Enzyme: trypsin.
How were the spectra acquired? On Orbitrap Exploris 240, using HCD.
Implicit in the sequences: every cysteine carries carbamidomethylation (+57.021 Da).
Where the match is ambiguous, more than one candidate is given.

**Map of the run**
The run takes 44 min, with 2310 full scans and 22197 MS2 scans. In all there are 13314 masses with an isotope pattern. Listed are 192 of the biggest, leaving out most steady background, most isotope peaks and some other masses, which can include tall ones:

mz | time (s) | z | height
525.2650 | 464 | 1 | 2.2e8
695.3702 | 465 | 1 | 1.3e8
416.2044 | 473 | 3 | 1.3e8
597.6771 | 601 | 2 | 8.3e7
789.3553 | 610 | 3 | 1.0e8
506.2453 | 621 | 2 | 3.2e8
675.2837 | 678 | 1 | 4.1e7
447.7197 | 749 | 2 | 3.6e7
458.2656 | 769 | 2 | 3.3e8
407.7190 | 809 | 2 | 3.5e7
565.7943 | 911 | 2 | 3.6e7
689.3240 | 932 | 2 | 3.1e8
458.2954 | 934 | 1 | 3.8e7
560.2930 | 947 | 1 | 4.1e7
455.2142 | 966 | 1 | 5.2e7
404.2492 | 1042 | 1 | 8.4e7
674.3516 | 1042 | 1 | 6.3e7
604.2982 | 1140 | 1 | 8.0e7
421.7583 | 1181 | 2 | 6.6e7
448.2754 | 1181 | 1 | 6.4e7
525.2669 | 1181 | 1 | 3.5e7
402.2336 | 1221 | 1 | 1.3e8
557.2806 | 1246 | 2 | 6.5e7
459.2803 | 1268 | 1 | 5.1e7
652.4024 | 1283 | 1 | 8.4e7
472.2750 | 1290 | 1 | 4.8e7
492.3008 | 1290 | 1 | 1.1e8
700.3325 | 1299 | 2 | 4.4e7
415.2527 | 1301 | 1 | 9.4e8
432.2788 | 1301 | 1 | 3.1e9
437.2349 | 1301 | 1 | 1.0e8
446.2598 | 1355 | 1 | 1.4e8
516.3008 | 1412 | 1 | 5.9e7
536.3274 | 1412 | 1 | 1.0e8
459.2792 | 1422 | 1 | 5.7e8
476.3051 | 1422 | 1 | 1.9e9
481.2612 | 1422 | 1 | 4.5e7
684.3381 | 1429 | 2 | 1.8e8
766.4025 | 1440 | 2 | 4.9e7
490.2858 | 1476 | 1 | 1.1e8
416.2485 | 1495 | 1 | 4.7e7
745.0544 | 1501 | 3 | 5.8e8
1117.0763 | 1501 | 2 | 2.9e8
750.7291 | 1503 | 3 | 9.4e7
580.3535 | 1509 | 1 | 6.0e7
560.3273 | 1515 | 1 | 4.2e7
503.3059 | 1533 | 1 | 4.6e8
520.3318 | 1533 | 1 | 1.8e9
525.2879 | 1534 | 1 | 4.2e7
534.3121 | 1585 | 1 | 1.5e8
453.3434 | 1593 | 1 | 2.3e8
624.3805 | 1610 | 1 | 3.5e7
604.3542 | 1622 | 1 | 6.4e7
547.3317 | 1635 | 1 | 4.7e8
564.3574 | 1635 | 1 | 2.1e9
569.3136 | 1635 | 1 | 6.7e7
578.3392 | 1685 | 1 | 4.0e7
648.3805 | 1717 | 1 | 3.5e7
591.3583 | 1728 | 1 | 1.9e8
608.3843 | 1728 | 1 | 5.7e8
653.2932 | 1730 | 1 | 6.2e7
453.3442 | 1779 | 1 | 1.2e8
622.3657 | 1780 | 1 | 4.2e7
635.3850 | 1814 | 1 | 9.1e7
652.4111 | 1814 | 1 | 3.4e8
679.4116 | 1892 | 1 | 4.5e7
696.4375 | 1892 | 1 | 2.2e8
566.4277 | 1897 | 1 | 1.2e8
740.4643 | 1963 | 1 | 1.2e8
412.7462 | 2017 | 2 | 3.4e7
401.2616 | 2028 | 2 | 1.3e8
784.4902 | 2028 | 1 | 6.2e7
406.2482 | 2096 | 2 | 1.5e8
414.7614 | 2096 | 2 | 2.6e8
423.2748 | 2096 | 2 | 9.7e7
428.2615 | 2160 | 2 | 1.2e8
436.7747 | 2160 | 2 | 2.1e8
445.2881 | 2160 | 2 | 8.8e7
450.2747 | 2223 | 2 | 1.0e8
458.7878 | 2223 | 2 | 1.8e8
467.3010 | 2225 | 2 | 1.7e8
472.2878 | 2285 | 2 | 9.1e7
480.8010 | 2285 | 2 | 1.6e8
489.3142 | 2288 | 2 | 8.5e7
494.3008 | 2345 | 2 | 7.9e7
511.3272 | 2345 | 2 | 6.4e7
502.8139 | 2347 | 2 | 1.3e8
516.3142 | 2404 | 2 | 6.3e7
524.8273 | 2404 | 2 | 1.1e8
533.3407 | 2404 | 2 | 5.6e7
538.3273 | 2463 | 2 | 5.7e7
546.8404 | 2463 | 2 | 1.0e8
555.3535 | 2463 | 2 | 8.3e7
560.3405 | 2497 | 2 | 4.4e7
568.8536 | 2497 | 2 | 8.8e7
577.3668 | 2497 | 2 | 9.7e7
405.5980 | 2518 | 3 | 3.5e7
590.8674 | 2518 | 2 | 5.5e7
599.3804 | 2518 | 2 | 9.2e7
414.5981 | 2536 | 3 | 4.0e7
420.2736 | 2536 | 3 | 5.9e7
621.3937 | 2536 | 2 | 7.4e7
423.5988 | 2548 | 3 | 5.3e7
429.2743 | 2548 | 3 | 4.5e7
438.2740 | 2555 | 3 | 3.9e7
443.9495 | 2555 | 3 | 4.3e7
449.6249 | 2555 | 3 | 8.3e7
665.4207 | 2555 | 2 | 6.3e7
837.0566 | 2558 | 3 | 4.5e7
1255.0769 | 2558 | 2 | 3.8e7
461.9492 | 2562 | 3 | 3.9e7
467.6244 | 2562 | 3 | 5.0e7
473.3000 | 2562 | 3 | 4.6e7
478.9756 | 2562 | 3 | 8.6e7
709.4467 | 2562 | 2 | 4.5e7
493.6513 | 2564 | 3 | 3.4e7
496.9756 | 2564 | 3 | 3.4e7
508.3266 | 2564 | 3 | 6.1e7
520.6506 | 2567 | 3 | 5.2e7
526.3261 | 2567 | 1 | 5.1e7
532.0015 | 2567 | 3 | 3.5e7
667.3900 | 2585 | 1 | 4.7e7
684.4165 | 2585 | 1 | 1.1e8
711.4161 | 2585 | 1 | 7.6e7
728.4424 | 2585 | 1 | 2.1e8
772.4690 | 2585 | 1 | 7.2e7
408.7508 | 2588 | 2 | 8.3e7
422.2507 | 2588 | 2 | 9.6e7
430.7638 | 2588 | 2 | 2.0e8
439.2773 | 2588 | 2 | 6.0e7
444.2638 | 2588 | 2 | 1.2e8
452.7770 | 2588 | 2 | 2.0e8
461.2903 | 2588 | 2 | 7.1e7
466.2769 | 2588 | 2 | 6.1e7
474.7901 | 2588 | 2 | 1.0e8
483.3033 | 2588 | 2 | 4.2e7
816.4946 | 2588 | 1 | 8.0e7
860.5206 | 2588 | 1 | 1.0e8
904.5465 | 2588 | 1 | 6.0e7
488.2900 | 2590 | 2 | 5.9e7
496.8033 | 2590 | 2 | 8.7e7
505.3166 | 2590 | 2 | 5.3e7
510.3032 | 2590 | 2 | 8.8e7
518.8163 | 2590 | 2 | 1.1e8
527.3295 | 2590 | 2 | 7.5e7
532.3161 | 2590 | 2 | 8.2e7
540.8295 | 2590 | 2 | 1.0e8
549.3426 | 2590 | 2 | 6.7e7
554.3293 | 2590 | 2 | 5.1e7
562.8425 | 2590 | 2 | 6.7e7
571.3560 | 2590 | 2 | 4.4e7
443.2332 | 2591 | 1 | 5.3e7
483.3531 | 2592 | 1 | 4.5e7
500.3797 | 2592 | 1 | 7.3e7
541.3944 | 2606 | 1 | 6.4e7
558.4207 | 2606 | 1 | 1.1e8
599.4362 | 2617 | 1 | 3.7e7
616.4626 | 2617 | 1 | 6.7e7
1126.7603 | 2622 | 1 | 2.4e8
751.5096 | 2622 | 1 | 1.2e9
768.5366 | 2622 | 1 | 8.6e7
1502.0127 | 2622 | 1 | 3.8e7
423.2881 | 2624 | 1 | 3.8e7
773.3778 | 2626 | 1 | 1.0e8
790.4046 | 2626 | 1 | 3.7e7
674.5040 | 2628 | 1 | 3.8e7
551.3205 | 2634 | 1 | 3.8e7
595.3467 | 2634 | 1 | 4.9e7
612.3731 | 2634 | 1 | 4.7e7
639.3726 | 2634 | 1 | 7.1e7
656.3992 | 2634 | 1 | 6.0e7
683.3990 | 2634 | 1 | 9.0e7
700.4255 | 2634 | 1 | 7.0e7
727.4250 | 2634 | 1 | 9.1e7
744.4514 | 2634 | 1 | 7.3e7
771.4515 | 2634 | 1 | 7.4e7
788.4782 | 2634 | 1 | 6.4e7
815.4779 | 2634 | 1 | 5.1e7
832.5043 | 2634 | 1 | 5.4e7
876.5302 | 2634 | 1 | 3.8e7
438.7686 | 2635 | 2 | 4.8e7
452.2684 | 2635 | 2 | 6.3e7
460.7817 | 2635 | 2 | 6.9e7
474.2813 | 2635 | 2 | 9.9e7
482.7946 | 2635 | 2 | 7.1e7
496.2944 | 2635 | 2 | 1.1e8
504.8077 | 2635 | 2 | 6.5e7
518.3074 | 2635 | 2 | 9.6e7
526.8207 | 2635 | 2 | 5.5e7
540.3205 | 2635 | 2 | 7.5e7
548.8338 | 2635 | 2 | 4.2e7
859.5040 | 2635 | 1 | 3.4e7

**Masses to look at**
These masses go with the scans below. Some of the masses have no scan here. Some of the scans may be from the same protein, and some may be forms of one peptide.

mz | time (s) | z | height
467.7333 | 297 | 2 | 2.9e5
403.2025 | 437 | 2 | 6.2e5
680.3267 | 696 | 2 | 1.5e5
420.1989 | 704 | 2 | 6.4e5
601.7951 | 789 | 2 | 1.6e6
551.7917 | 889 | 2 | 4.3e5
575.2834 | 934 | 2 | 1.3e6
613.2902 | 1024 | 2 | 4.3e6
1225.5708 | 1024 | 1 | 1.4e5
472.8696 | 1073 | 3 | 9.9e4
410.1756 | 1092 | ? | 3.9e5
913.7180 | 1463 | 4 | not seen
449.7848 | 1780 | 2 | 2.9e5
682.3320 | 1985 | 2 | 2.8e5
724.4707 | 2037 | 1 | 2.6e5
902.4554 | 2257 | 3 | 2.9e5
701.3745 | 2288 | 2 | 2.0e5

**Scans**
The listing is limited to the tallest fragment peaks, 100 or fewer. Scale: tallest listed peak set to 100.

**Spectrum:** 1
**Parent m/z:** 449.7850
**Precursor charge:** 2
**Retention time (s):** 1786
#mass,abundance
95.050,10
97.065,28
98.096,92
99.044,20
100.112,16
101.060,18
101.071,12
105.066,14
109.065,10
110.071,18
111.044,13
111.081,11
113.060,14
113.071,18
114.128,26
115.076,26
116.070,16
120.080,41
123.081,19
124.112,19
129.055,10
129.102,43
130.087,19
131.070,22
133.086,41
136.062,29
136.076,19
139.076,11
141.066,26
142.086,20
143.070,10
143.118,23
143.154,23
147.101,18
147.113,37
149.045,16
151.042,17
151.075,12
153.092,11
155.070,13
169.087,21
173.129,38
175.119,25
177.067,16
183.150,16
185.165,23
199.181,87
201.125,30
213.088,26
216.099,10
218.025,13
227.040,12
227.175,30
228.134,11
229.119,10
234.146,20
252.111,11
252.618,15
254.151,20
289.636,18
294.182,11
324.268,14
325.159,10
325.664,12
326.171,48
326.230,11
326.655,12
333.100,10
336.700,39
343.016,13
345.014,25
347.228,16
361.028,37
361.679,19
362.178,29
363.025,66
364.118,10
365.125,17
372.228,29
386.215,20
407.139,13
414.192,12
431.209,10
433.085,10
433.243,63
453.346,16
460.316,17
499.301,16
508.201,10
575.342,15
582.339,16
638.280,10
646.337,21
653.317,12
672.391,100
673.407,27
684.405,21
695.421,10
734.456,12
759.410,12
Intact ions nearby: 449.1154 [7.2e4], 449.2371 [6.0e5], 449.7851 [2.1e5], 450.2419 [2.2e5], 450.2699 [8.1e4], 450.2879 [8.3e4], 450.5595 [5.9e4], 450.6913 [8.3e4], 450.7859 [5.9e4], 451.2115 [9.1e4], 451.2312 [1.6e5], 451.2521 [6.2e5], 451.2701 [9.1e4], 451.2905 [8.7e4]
Putative peptide: ILPDLLSK
Estimated probability: 99%
Peak annotations: {"y(1)-H2O": 129.102, "y(1)-NH3": 130.087, "y(1)": 147.113, "a(2)": 199.181, "b(2)": 227.175, "y(2)": 234.146, "y(6)^2+": 336.700, "y(3)": 347.228, "y(4)": 460.316, "y(5)": 575.342, "y(6)": 672.391, "b(7)-H2O": 734.456}

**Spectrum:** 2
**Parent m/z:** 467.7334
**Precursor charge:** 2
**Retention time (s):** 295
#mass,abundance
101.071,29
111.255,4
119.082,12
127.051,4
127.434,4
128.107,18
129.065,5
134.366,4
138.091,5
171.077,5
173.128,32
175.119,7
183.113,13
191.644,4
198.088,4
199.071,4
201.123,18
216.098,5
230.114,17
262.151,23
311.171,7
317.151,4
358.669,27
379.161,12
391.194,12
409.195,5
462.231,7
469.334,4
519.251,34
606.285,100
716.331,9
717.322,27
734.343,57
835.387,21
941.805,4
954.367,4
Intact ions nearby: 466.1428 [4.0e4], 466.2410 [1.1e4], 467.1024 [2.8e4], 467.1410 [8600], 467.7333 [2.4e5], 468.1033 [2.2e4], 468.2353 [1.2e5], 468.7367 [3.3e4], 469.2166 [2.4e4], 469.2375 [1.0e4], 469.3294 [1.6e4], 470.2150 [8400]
Putative peptide: VTQSGAESR
Estimated probability: 99%
Peak annotations: {"Imm-Q": 101.071, "int(GA)": 129.065, "a(2)": 173.128, "y(1)": 175.119, "b(2)-H2O": 183.113, "int(QS-H2O)": 198.088, "b(2)": 201.123, "int(QS)": 216.098, "int(TQ)": 230.114, "y(2)": 262.151, "b(3)-H2O": 311.171, "y(7)-H2O^2+": 358.669, "y(3)": 391.194, "y(8)-H2O^2+": 409.195, "y(4)": 462.231, "y(5)": 519.251, "y(6)": 606.285, "y(7)-H2O": 716.331, "y(7)-NH3": 717.322, "y(7)": 734.343, "y(8)": 835.387}

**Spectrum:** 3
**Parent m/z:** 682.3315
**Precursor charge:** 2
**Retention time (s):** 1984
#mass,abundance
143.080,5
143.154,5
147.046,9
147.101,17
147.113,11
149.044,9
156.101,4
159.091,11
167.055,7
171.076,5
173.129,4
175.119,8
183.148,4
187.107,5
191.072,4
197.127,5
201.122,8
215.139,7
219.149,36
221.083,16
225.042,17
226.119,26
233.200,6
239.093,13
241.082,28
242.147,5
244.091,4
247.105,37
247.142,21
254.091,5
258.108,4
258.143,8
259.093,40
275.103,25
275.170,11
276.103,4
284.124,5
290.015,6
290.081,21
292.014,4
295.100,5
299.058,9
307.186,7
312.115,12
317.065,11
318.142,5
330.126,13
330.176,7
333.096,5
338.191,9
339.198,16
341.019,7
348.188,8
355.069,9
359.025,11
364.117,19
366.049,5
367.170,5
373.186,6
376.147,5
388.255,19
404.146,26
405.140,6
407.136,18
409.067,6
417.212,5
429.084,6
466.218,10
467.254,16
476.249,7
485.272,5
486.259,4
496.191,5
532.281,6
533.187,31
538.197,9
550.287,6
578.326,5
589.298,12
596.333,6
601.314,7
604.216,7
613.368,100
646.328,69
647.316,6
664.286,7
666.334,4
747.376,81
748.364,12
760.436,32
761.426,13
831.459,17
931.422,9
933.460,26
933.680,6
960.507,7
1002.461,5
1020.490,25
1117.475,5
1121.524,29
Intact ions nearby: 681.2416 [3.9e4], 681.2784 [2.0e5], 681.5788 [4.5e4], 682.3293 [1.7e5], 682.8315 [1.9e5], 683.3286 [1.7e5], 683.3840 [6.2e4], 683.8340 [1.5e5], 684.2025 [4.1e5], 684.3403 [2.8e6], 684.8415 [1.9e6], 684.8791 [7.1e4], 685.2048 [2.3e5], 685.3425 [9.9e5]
Putative peptide: [Gln->pyro-Glu]-QYEEAFPQLQK
Estimated probability: 99%
Peak annotations: {"y(1)": 147.113, "a(2)": 247.105, "y(2)-NH3": 258.143, "b(2)": 275.103, "y(2)": 275.170, "y(5)^2+": 307.186, "int(FPQ)": 373.186, "a(3)": 376.147, "y(3)": 388.255, "b(3)": 404.146, "b(4)": 533.187, "y(5)-NH3": 596.333, "b(5)": 604.216, "y(5)": 613.368, "y(6)": 760.436, "y(7)": 831.459, "y(8)": 960.507}

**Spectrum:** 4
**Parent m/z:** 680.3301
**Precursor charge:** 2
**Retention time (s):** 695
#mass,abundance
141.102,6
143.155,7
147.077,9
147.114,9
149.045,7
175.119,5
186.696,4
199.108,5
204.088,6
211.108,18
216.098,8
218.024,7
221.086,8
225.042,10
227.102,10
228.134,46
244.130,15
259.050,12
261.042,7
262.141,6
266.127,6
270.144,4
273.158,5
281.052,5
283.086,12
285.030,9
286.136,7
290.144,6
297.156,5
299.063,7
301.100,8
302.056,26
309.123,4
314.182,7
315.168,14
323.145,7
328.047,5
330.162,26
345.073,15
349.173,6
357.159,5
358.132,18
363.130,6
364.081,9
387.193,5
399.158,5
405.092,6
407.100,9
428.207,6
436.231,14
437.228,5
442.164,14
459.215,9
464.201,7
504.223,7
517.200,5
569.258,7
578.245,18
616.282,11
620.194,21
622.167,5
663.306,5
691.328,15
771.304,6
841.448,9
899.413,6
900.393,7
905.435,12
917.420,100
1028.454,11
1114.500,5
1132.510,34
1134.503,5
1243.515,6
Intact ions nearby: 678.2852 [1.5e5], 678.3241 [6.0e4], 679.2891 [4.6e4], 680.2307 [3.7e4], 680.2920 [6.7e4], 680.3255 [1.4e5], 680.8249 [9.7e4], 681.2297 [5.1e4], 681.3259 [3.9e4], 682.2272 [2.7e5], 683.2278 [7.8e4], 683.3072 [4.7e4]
Putative peptide: VQSQPEINDSDK
Estimated probability: 90%
Peak annotations: {"y(1)": 147.114, "int(PE-CO)": 199.108, "b(2)-NH3": 211.108, "int(QS)": 216.098, "int(PE)": 227.102, "b(2)": 228.134, "y(2)-H2O": 244.130, "y(2)": 262.141, "b(3)-H2O": 297.156, "b(3)": 315.168, "y(3)": 349.173, "y(8)^2+": 459.215, "y(4)": 464.201, "int(PEIND)": 569.258, "y(5)": 578.245, "y(6)": 691.328, "y(8)-H2O": 899.413, "y(8)-NH3": 900.393, "y(8)": 917.420, "y(9)-NH3": 1028.454, "y(10)-H2O": 1114.500, "y(10)": 1132.510}

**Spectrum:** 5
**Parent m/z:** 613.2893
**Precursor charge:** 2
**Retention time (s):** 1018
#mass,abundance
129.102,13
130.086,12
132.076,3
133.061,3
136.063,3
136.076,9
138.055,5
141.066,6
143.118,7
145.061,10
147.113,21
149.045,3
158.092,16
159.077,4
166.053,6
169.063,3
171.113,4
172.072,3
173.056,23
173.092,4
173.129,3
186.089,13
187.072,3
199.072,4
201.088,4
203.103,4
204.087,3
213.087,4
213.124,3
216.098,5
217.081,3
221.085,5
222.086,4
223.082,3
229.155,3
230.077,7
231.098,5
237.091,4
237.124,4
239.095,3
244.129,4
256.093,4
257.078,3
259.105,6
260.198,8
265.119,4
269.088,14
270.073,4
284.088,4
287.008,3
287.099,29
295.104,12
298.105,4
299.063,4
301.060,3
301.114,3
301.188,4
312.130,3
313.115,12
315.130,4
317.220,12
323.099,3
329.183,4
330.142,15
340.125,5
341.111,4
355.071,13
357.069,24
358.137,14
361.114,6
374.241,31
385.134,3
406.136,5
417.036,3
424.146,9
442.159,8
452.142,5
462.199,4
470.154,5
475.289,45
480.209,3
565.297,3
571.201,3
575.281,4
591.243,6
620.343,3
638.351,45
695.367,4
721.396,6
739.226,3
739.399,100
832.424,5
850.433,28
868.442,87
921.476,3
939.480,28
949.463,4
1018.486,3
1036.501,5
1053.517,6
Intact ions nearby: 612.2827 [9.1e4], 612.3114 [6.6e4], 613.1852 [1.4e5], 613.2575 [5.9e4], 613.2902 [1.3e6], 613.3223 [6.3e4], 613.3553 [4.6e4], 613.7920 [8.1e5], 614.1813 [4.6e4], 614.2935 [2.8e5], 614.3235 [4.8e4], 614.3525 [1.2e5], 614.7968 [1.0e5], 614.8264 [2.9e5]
Putative peptide: GDNAETYTGGLK
Estimated probability: 99%
Peak annotations: {"y(1)-H2O": 129.102, "y(1)-NH3": 130.086, "Imm-Y": 136.076, "int(TG-H2O)": 141.066, "int(GL-CO)": 143.118, "a(2)": 145.061, "y(1)": 147.113, "int(NA-CO)": 158.092, "int(TG)": 159.077, "int(GL)": 171.113, "b(2)": 173.056, "int(AE-CO)": 173.092, "int(NA)": 186.089, "int(AE)": 201.088, "int(ET-CO)": 203.103, "int(ET-H2O)": 213.087, "int(TGG)": 216.098, "int(DN)": 230.077, "int(ET)": 231.098, "int(TY-CO)": 237.124, "a(3)": 259.105, "y(2)": 260.198, "int(TY)": 265.119, "b(3)-H2O": 269.088, "b(3)-NH3": 270.073, "b(3)": 287.099, "int(DNA)": 301.114, "int(NAE)": 315.130, "y(3)": 317.220, "int(TGGL)": 329.183, "a(4)": 330.142, "b(4)-H2O": 340.125, "b(4)-NH3": 341.111, "b(4)": 358.137, "y(4)": 374.241, "b(5)-NH3": 470.154, "y(5)": 475.289, "b(6)-NH3": 571.201, "y(6)-H2O": 620.343, "y(6)": 638.351, "y(7)": 739.399, "y(8)-H2O": 850.433, "y(8)": 868.442, "y(9)-H2O": 921.476, "y(9)": 939.480, "y(10)-NH3": 1036.501, "y(10)": 1053.517}

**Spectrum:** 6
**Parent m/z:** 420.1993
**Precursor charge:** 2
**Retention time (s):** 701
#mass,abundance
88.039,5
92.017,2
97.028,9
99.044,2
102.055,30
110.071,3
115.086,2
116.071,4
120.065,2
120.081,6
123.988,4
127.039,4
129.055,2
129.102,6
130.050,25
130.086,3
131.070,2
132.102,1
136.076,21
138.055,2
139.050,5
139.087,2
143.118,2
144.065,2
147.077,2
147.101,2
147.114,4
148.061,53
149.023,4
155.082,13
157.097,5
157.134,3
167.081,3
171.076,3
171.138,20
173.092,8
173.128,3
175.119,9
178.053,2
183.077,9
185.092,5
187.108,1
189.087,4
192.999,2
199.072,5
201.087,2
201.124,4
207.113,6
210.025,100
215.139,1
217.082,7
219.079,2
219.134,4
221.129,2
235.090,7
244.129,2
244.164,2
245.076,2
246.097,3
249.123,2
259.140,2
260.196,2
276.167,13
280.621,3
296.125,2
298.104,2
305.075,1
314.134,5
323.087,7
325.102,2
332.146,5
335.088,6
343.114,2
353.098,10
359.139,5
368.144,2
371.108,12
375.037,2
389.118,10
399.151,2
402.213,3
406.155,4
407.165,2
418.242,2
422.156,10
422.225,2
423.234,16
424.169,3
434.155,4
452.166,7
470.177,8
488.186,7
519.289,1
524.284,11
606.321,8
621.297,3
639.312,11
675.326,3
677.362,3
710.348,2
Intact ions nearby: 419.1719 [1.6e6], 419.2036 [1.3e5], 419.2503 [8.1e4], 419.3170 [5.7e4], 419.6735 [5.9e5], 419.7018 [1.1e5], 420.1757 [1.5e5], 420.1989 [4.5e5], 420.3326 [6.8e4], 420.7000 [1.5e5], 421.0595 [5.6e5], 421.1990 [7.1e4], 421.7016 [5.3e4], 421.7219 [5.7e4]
Putative peptide: EADTFTR
Estimated probability: 99%
Peak annotations: {"Imm-D": 88.039, "a(1)": 102.055, "Imm-F": 120.081, "a(2)": 173.092, "y(1)": 175.119, "b(2)-H2O": 183.077, "b(2)": 201.087, "y(2)-NH3": 259.140, "y(2)": 276.167, "b(3)-H2O": 298.104, "b(4)-H2O": 399.151, "y(3)": 423.234, "y(4)": 524.284, "y(5)-H2O": 621.297, "y(5)": 639.312, "y(6)": 710.348}

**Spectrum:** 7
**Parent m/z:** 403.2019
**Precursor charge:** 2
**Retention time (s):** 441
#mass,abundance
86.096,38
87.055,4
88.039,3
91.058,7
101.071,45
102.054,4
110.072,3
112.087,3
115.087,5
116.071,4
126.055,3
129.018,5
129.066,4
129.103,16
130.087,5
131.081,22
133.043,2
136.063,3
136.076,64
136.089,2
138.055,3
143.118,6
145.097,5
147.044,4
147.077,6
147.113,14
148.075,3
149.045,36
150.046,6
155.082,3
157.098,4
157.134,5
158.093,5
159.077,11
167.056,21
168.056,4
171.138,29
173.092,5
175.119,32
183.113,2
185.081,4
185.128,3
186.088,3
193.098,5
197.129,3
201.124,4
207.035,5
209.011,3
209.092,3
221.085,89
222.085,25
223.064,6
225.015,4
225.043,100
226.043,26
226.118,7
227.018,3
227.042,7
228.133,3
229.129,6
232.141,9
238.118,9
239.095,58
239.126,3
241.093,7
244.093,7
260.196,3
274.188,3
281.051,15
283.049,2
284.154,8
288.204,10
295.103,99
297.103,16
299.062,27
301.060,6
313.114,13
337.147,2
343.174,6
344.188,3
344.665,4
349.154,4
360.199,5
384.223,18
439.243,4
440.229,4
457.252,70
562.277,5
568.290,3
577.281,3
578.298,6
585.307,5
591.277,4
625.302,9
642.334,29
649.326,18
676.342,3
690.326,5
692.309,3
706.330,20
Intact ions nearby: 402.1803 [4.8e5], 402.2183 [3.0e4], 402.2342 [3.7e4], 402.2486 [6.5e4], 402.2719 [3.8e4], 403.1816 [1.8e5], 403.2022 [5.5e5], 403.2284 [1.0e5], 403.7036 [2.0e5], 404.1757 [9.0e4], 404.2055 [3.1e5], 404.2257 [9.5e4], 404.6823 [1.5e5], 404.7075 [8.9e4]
Putative peptide: YGQPQGR
Estimated probability: 99%
Peak annotations: {"Imm-Q": 101.071, "Imm-R-NH3": 112.087, "Imm-Y": 136.076, "y(1)-NH3": 158.093, "y(1)": 175.119, "a(2)": 193.098, "y(4)^2+": 229.129, "y(2)": 232.141, "y(3)-NH3": 343.174, "b(3)": 349.154, "y(3)": 360.199, "y(4)-H2O": 439.243, "y(4)-NH3": 440.229, "y(4)": 457.252, "y(5)-NH3": 568.290, "y(5)": 585.307, "y(6)-NH3": 625.302, "y(6)": 642.334}

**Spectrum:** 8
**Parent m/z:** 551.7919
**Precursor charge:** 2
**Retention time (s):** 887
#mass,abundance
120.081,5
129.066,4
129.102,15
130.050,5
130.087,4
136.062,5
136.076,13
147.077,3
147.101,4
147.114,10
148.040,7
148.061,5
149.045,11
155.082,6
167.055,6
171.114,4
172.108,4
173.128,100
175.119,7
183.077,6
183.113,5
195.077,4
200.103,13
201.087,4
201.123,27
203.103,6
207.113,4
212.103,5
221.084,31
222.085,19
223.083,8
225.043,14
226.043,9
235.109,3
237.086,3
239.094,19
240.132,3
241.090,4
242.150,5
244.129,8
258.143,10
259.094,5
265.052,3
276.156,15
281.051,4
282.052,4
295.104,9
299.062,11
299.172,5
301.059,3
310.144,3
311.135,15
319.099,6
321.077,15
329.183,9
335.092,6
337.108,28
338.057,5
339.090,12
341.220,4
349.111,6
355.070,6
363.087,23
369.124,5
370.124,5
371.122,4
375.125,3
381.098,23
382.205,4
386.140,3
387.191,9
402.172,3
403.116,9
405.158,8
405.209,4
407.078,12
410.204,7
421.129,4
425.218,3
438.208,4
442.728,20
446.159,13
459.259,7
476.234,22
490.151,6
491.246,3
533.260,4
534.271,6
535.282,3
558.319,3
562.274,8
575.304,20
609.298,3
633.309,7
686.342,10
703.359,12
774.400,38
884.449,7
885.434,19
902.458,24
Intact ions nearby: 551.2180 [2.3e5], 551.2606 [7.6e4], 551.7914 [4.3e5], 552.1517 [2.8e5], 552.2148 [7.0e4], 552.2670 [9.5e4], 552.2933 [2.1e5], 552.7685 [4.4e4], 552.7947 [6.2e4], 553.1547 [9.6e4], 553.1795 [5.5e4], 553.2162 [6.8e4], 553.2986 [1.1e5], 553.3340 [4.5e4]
Putative peptide: SLQAQVAEEK
Estimated probability: 99%
Peak annotations: {"y(1)-H2O": 129.102, "y(1)-NH3": 130.087, "y(1)": 147.114, "a(2)": 173.128, "b(2)-H2O": 183.113, "b(2)": 201.123, "y(2)-H2O": 258.143, "y(2)": 276.156, "int(AQV)": 299.172, "b(3)": 329.183, "b(4)-H2O": 382.205, "y(3)-H2O": 387.191, "y(8)-H2O^2+": 442.728, "y(4)": 476.234, "y(5)": 575.304, "y(6)-NH3": 686.342, "y(6)": 703.359, "y(7)": 774.400, "y(8)-H2O": 884.449, "y(8)-NH3": 885.434, "y(8)": 902.458}

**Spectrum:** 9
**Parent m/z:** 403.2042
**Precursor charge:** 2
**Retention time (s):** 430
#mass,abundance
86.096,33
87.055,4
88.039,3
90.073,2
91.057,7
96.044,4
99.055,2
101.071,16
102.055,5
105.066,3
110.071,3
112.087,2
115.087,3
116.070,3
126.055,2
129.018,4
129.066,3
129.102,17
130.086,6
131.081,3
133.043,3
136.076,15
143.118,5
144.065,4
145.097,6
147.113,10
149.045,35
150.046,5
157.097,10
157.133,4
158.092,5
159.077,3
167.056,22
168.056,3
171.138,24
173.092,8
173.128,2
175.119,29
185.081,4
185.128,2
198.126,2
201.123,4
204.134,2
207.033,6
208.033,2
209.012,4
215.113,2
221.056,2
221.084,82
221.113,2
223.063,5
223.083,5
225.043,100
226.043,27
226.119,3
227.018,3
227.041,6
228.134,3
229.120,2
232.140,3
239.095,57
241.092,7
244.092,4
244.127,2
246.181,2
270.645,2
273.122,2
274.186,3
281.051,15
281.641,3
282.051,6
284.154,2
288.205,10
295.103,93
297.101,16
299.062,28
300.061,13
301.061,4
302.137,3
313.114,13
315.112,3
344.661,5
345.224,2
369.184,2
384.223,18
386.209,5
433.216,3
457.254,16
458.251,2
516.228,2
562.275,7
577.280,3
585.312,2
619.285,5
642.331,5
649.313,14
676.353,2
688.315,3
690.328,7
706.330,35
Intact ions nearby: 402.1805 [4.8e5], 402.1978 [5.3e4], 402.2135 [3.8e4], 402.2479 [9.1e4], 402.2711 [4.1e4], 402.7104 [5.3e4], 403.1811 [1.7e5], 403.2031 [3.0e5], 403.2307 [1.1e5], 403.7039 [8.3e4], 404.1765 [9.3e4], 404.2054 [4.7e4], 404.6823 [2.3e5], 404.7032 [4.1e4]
Putative peptide: VGSCGAVR
Estimated probability: 90%
Peak annotations: {"Imm-R-NH3": 112.087, "a(2)": 129.102, "Imm-C(cam)": 133.043, "b(2)": 157.097, "y(1)-NH3": 158.092, "y(1)": 175.119, "b(3)-H2O": 226.119, "b(3)": 244.127, "y(2)": 274.186, "y(5)^2+": 281.641, "y(7)-H2O^2+": 344.661, "y(3)": 345.224, "y(5)": 562.275, "y(6)": 649.313, "y(7)-H2O": 688.315, "y(7)": 706.330}

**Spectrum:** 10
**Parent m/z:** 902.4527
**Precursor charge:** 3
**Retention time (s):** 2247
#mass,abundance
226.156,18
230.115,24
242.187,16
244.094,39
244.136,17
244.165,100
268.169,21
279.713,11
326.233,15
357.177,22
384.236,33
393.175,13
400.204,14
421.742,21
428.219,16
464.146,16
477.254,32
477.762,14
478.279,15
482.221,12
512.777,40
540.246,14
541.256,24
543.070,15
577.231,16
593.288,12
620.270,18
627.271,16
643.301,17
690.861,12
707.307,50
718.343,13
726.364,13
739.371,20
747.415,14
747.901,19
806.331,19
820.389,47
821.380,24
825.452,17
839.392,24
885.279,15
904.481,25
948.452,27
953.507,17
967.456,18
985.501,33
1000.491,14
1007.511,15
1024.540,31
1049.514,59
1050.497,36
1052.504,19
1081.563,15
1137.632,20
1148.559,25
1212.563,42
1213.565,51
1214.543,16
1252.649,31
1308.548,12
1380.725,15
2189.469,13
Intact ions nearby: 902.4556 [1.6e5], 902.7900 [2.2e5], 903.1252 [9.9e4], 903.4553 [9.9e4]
Putative peptide: ATLKPEGQQALDQLYTQLSNM[Oxidation]DPK
Estimated probability: 99%
Peak annotations: {"y(2)-H2O": 226.156, "y(2)": 244.165, "b(3)-H2O": 268.169, "int(LDQ)": 357.177, "int(YTQ)": 393.175, "int(SNM[Oxidation]D)": 464.146, "b(9)^2+": 477.254, "b(10)^2+": 512.777, "int(PEGQQ)": 540.246, "y(5)": 620.270, "b(13)^2+": 690.861, "y(6)": 707.307, "y(12)-H2O^2+": 718.343, "b(14)^2+": 747.415, "y(7)": 820.389, "b(8)": 825.452, "y(8)": 948.452, "b(9)": 953.507, "y(9)-CH4SO": 985.501, "b(10)-NH3": 1007.511, "b(10)": 1024.540, "b(11)": 1137.632, "y(10)-CH4SO": 1148.559, "y(10)": 1212.563, "y(10) 13C": 1213.565, "b(12)": 1252.649, "b(13)": 1380.725}

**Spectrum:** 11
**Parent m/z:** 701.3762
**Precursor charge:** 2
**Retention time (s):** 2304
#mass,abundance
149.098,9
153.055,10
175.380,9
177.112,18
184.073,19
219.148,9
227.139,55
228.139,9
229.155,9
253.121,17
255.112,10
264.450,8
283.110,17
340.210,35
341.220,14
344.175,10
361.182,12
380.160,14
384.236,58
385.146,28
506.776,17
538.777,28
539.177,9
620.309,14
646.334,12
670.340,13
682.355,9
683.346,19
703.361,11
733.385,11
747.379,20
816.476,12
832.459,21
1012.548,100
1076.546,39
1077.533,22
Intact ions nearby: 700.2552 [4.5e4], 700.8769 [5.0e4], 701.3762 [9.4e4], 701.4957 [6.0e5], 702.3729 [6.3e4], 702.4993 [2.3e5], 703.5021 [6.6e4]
Putative peptide: [Acetyl]-ALVPM[Oxidation]VIEQTSR
Estimated probability: 90%
Protein: ATP-dependent Clp protease proteolytic subunit (clpP, P0A6G9, Escherichia coli)
Peak annotations: {"b(2)": 227.139, "y(9)-CH4SO^2+": 506.776, "y(9)^2+": 538.777, "y(5)": 620.309, "y(6)": 733.385, "y(7)": 832.459, "y(9)-CH4SO": 1012.548, "y(9)": 1076.546}

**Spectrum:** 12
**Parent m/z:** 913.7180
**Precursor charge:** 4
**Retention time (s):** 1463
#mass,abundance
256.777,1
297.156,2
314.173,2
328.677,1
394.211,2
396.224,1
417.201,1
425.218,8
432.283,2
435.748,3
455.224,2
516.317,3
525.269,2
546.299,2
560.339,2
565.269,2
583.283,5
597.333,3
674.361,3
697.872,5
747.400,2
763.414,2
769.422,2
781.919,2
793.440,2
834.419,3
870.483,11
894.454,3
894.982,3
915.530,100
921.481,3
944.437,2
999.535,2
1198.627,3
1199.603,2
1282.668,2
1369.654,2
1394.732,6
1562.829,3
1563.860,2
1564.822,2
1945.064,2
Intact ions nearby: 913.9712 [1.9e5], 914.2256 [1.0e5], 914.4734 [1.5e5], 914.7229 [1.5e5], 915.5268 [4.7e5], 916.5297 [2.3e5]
Putative peptide: SAPQAQPIQPM[Oxidation]QTQTIQPQPAPVAQEPVQTVNGR
Estimated probability: 90%
Peak annotations: {"int(APQ)": 297.156, "y(6)-H2O^2+": 328.677, "int(PQPA)": 394.211, "int(PVAQ)": 396.224, "y(8)^2+": 435.748, "b(5)": 455.224, "int(PVAQE)": 525.269, "y(5)": 546.299, "b(6)-H2O": 565.269, "b(6)": 583.283, "y(6)": 674.361, "y(13)^2+": 697.872, "y(15)^2+": 781.919, "y(8)": 870.483, "b(9)": 921.481, "y(9)": 999.535, "y(11)": 1198.627, "y(13)": 1394.732, "y(15)": 1562.829}

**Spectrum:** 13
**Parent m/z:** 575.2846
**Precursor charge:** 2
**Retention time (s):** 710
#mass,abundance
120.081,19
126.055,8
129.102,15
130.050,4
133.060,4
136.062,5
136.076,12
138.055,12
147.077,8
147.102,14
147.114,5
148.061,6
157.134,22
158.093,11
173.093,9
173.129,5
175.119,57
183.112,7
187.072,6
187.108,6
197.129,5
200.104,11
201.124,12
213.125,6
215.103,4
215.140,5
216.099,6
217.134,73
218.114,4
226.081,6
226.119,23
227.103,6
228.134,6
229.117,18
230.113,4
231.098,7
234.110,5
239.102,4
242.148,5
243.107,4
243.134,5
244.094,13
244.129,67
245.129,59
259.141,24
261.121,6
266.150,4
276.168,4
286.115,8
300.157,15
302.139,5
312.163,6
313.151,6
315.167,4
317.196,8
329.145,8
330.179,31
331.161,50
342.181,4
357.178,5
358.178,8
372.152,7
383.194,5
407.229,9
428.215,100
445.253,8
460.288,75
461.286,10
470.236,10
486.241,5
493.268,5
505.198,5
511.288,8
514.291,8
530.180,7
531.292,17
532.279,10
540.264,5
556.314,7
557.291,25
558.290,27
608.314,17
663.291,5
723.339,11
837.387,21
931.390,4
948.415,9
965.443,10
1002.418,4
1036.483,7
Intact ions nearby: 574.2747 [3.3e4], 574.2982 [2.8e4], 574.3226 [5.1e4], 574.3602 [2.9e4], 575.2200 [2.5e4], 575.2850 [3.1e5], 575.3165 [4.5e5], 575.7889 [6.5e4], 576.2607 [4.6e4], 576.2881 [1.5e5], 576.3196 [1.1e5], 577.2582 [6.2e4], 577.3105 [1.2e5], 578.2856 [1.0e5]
Putative peptide: LAQNDYQAAR
Estimated probability: 99%
Peak annotations: {"Imm-Y": 136.076, "a(2)": 157.134, "y(1)-NH3": 158.093, "y(1)": 175.119, "y(3)": 317.196, "y(4)": 445.253, "y(5)": 608.314, "y(6)": 723.339, "y(7)": 837.387, "y(8)-NH3": 948.415, "y(8)": 965.443, "y(9)": 1036.483}

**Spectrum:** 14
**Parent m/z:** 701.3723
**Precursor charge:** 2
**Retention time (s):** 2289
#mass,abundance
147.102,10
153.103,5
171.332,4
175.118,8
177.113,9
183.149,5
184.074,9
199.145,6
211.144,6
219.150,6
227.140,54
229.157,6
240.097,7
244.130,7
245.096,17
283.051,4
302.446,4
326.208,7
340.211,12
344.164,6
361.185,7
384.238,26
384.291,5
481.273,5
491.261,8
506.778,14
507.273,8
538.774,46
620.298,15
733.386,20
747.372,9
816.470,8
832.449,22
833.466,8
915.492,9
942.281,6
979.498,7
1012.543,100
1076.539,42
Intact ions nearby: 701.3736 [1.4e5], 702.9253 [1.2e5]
The same precursor as scan 11 and at about the same time. The peaks in common include that scan's b(2), y(5), y(6), y(7), y(9) and y(9)^2+.
Putative peptide: [Acetyl]-ALVPM[Oxidation]VIEQTSR
Estimated probability: 99%
Protein: ATP-dependent Clp protease proteolytic subunit (clpP, P0A6G9, Escherichia coli)
Peak annotations: {"y(1)": 175.118, "a(2)": 199.145, "b(2)": 227.140, "int(PM[Oxidation])": 245.096, "b(3)": 326.208, "int(VPM[Oxidation])": 344.164, "y(4)": 491.261, "y(9)-CH4SO^2+": 506.778, "y(9)^2+": 538.774, "y(5)": 620.298, "y(6)": 733.386, "y(7)": 832.449, "y(8)-CH4SO": 915.492, "y(8)": 979.498, "y(9)-CH4SO": 1012.543, "y(9)": 1076.539}

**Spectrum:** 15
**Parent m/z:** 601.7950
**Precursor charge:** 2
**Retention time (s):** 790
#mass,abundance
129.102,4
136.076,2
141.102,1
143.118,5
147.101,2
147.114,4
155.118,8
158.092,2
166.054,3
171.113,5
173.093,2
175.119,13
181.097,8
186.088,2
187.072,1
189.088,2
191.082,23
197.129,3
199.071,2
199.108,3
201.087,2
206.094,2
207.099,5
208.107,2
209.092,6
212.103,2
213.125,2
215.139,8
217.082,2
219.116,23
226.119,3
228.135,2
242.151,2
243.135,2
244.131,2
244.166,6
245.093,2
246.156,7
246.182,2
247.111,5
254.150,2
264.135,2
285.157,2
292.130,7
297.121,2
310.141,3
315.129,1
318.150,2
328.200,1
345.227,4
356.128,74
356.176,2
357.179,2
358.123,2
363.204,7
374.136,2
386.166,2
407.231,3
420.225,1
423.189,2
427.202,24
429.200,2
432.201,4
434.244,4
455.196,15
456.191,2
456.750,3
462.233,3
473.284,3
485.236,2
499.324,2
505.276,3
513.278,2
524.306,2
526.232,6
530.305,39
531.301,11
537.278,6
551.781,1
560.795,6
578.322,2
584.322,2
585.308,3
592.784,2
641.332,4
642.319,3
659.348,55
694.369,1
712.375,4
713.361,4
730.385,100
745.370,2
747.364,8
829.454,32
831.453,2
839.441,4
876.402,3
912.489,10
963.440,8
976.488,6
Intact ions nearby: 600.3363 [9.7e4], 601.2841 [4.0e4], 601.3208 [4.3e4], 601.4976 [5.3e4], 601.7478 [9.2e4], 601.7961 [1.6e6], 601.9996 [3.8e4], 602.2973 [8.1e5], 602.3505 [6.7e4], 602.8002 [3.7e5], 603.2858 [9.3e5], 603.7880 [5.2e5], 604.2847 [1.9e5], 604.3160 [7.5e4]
Putative peptide: EPM[Oxidation]VAEGQVAR
Estimated probability: 99%
Peak annotations: {"int(VA-CO)": 143.118, "y(1)-NH3": 158.092, "int(VA)": 171.113, "int(AE-CO)": 173.093, "y(1)": 175.119, "int(GQ)": 186.088, "int(EG)": 187.072, "a(2)": 199.108, "int(AE)": 201.087, "b(2)-H2O": 209.092, "int(M[Oxidation]V-CO)": 219.116, "int(QV)": 228.135, "y(2)": 246.156, "int(M[Oxidation]V)": 247.111, "int(GQV)": 285.157, "int(EGQ-H2O)": 297.121, "b(3)-CH4SO": 310.141, "int(EGQ)": 315.129, "int(M[Oxidation]VA)": 318.150, "y(3)-NH3": 328.200, "y(3)": 345.227, "b(3)-H2O": 356.128, "y(7)-NH3^2+": 357.179, "b(3)": 374.136, "int(AEGQ)": 386.166, "b(4)-H2O": 455.196, "y(4)": 473.284, "y(10)-CH4SO^2+": 505.276, "y(5)-NH3": 513.278, "b(5)-H2O": 526.232, "y(5)": 530.305, "y(10)^2+": 537.278, "y(6)-H2O": 641.332, "y(6)-NH3": 642.319, "y(6)": 659.348, "y(7)-H2O": 712.375, "y(7)-NH3": 713.361, "y(7)": 730.385, "y(8)": 829.454, "y(9)-CH4SO": 912.489, "y(9)": 976.488}

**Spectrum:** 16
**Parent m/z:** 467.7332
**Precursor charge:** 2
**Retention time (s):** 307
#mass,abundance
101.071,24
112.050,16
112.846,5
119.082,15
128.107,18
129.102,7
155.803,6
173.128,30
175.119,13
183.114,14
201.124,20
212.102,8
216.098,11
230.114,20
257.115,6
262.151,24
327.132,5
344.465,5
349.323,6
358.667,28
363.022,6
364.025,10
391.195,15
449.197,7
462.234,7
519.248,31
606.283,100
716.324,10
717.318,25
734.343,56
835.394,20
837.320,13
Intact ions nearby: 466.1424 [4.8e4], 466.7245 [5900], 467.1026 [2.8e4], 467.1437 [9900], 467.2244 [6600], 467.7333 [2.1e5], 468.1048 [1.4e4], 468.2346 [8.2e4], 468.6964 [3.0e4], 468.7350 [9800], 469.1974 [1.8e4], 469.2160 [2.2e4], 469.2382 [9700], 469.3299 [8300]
Same precursor as scan 2 and at about the same time. The peaks in common include scan 2's y(1), y(2), y(3), y(4), y(5), y(6), y(7) and y(8).
Putative peptide: VTQSGAESR
Estimated probability: 99%
Peak annotations: {"Imm-Q": 101.071, "a(2)": 173.128, "y(1)": 175.119, "b(2)-H2O": 183.114, "b(2)": 201.124, "int(TQ-H2O)": 212.102, "int(QS)": 216.098, "int(TQ)": 230.114, "y(2)": 262.151, "y(7)-H2O^2+": 358.667, "y(3)": 391.195, "y(4)": 462.234, "y(5)": 519.248, "y(6)": 606.283, "y(7)-NH3": 717.318, "y(7)": 734.343, "y(8)": 835.394}

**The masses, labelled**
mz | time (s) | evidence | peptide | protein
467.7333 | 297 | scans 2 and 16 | VTQSGAESR | -
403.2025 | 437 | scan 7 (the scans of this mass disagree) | YGQPQGR | -
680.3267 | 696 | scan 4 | VQSQPEINDSDK | -
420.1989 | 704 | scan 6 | EADTFTR | -
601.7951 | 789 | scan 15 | EPM[Oxidation]VAEGQVAR | -
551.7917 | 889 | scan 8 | SLQAQVAEEK | -
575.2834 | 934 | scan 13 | LAQNDYQAAR | -
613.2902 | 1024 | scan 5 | GDNAETYTGGLK | -
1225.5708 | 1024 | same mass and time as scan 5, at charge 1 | GDNAETYTGGLK | -
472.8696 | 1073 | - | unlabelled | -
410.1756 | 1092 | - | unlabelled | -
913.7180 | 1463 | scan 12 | SAPQAQPIQPM[Oxidation]QTQTIQPQPAPVAQEPVQTVNGR | -
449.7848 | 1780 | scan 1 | ILPDLLSK | -
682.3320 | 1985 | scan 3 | [Gln->pyro-Glu]-QYEEAFPQLQK | -
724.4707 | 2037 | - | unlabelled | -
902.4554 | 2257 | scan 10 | ATLKPEGQQALDQLYTQLSNM[Oxidation]DPK | -
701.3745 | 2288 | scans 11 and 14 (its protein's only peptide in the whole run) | [Acetyl]-ALVPM[Oxidation]VIEQTSR | clpP (rests on one peptide)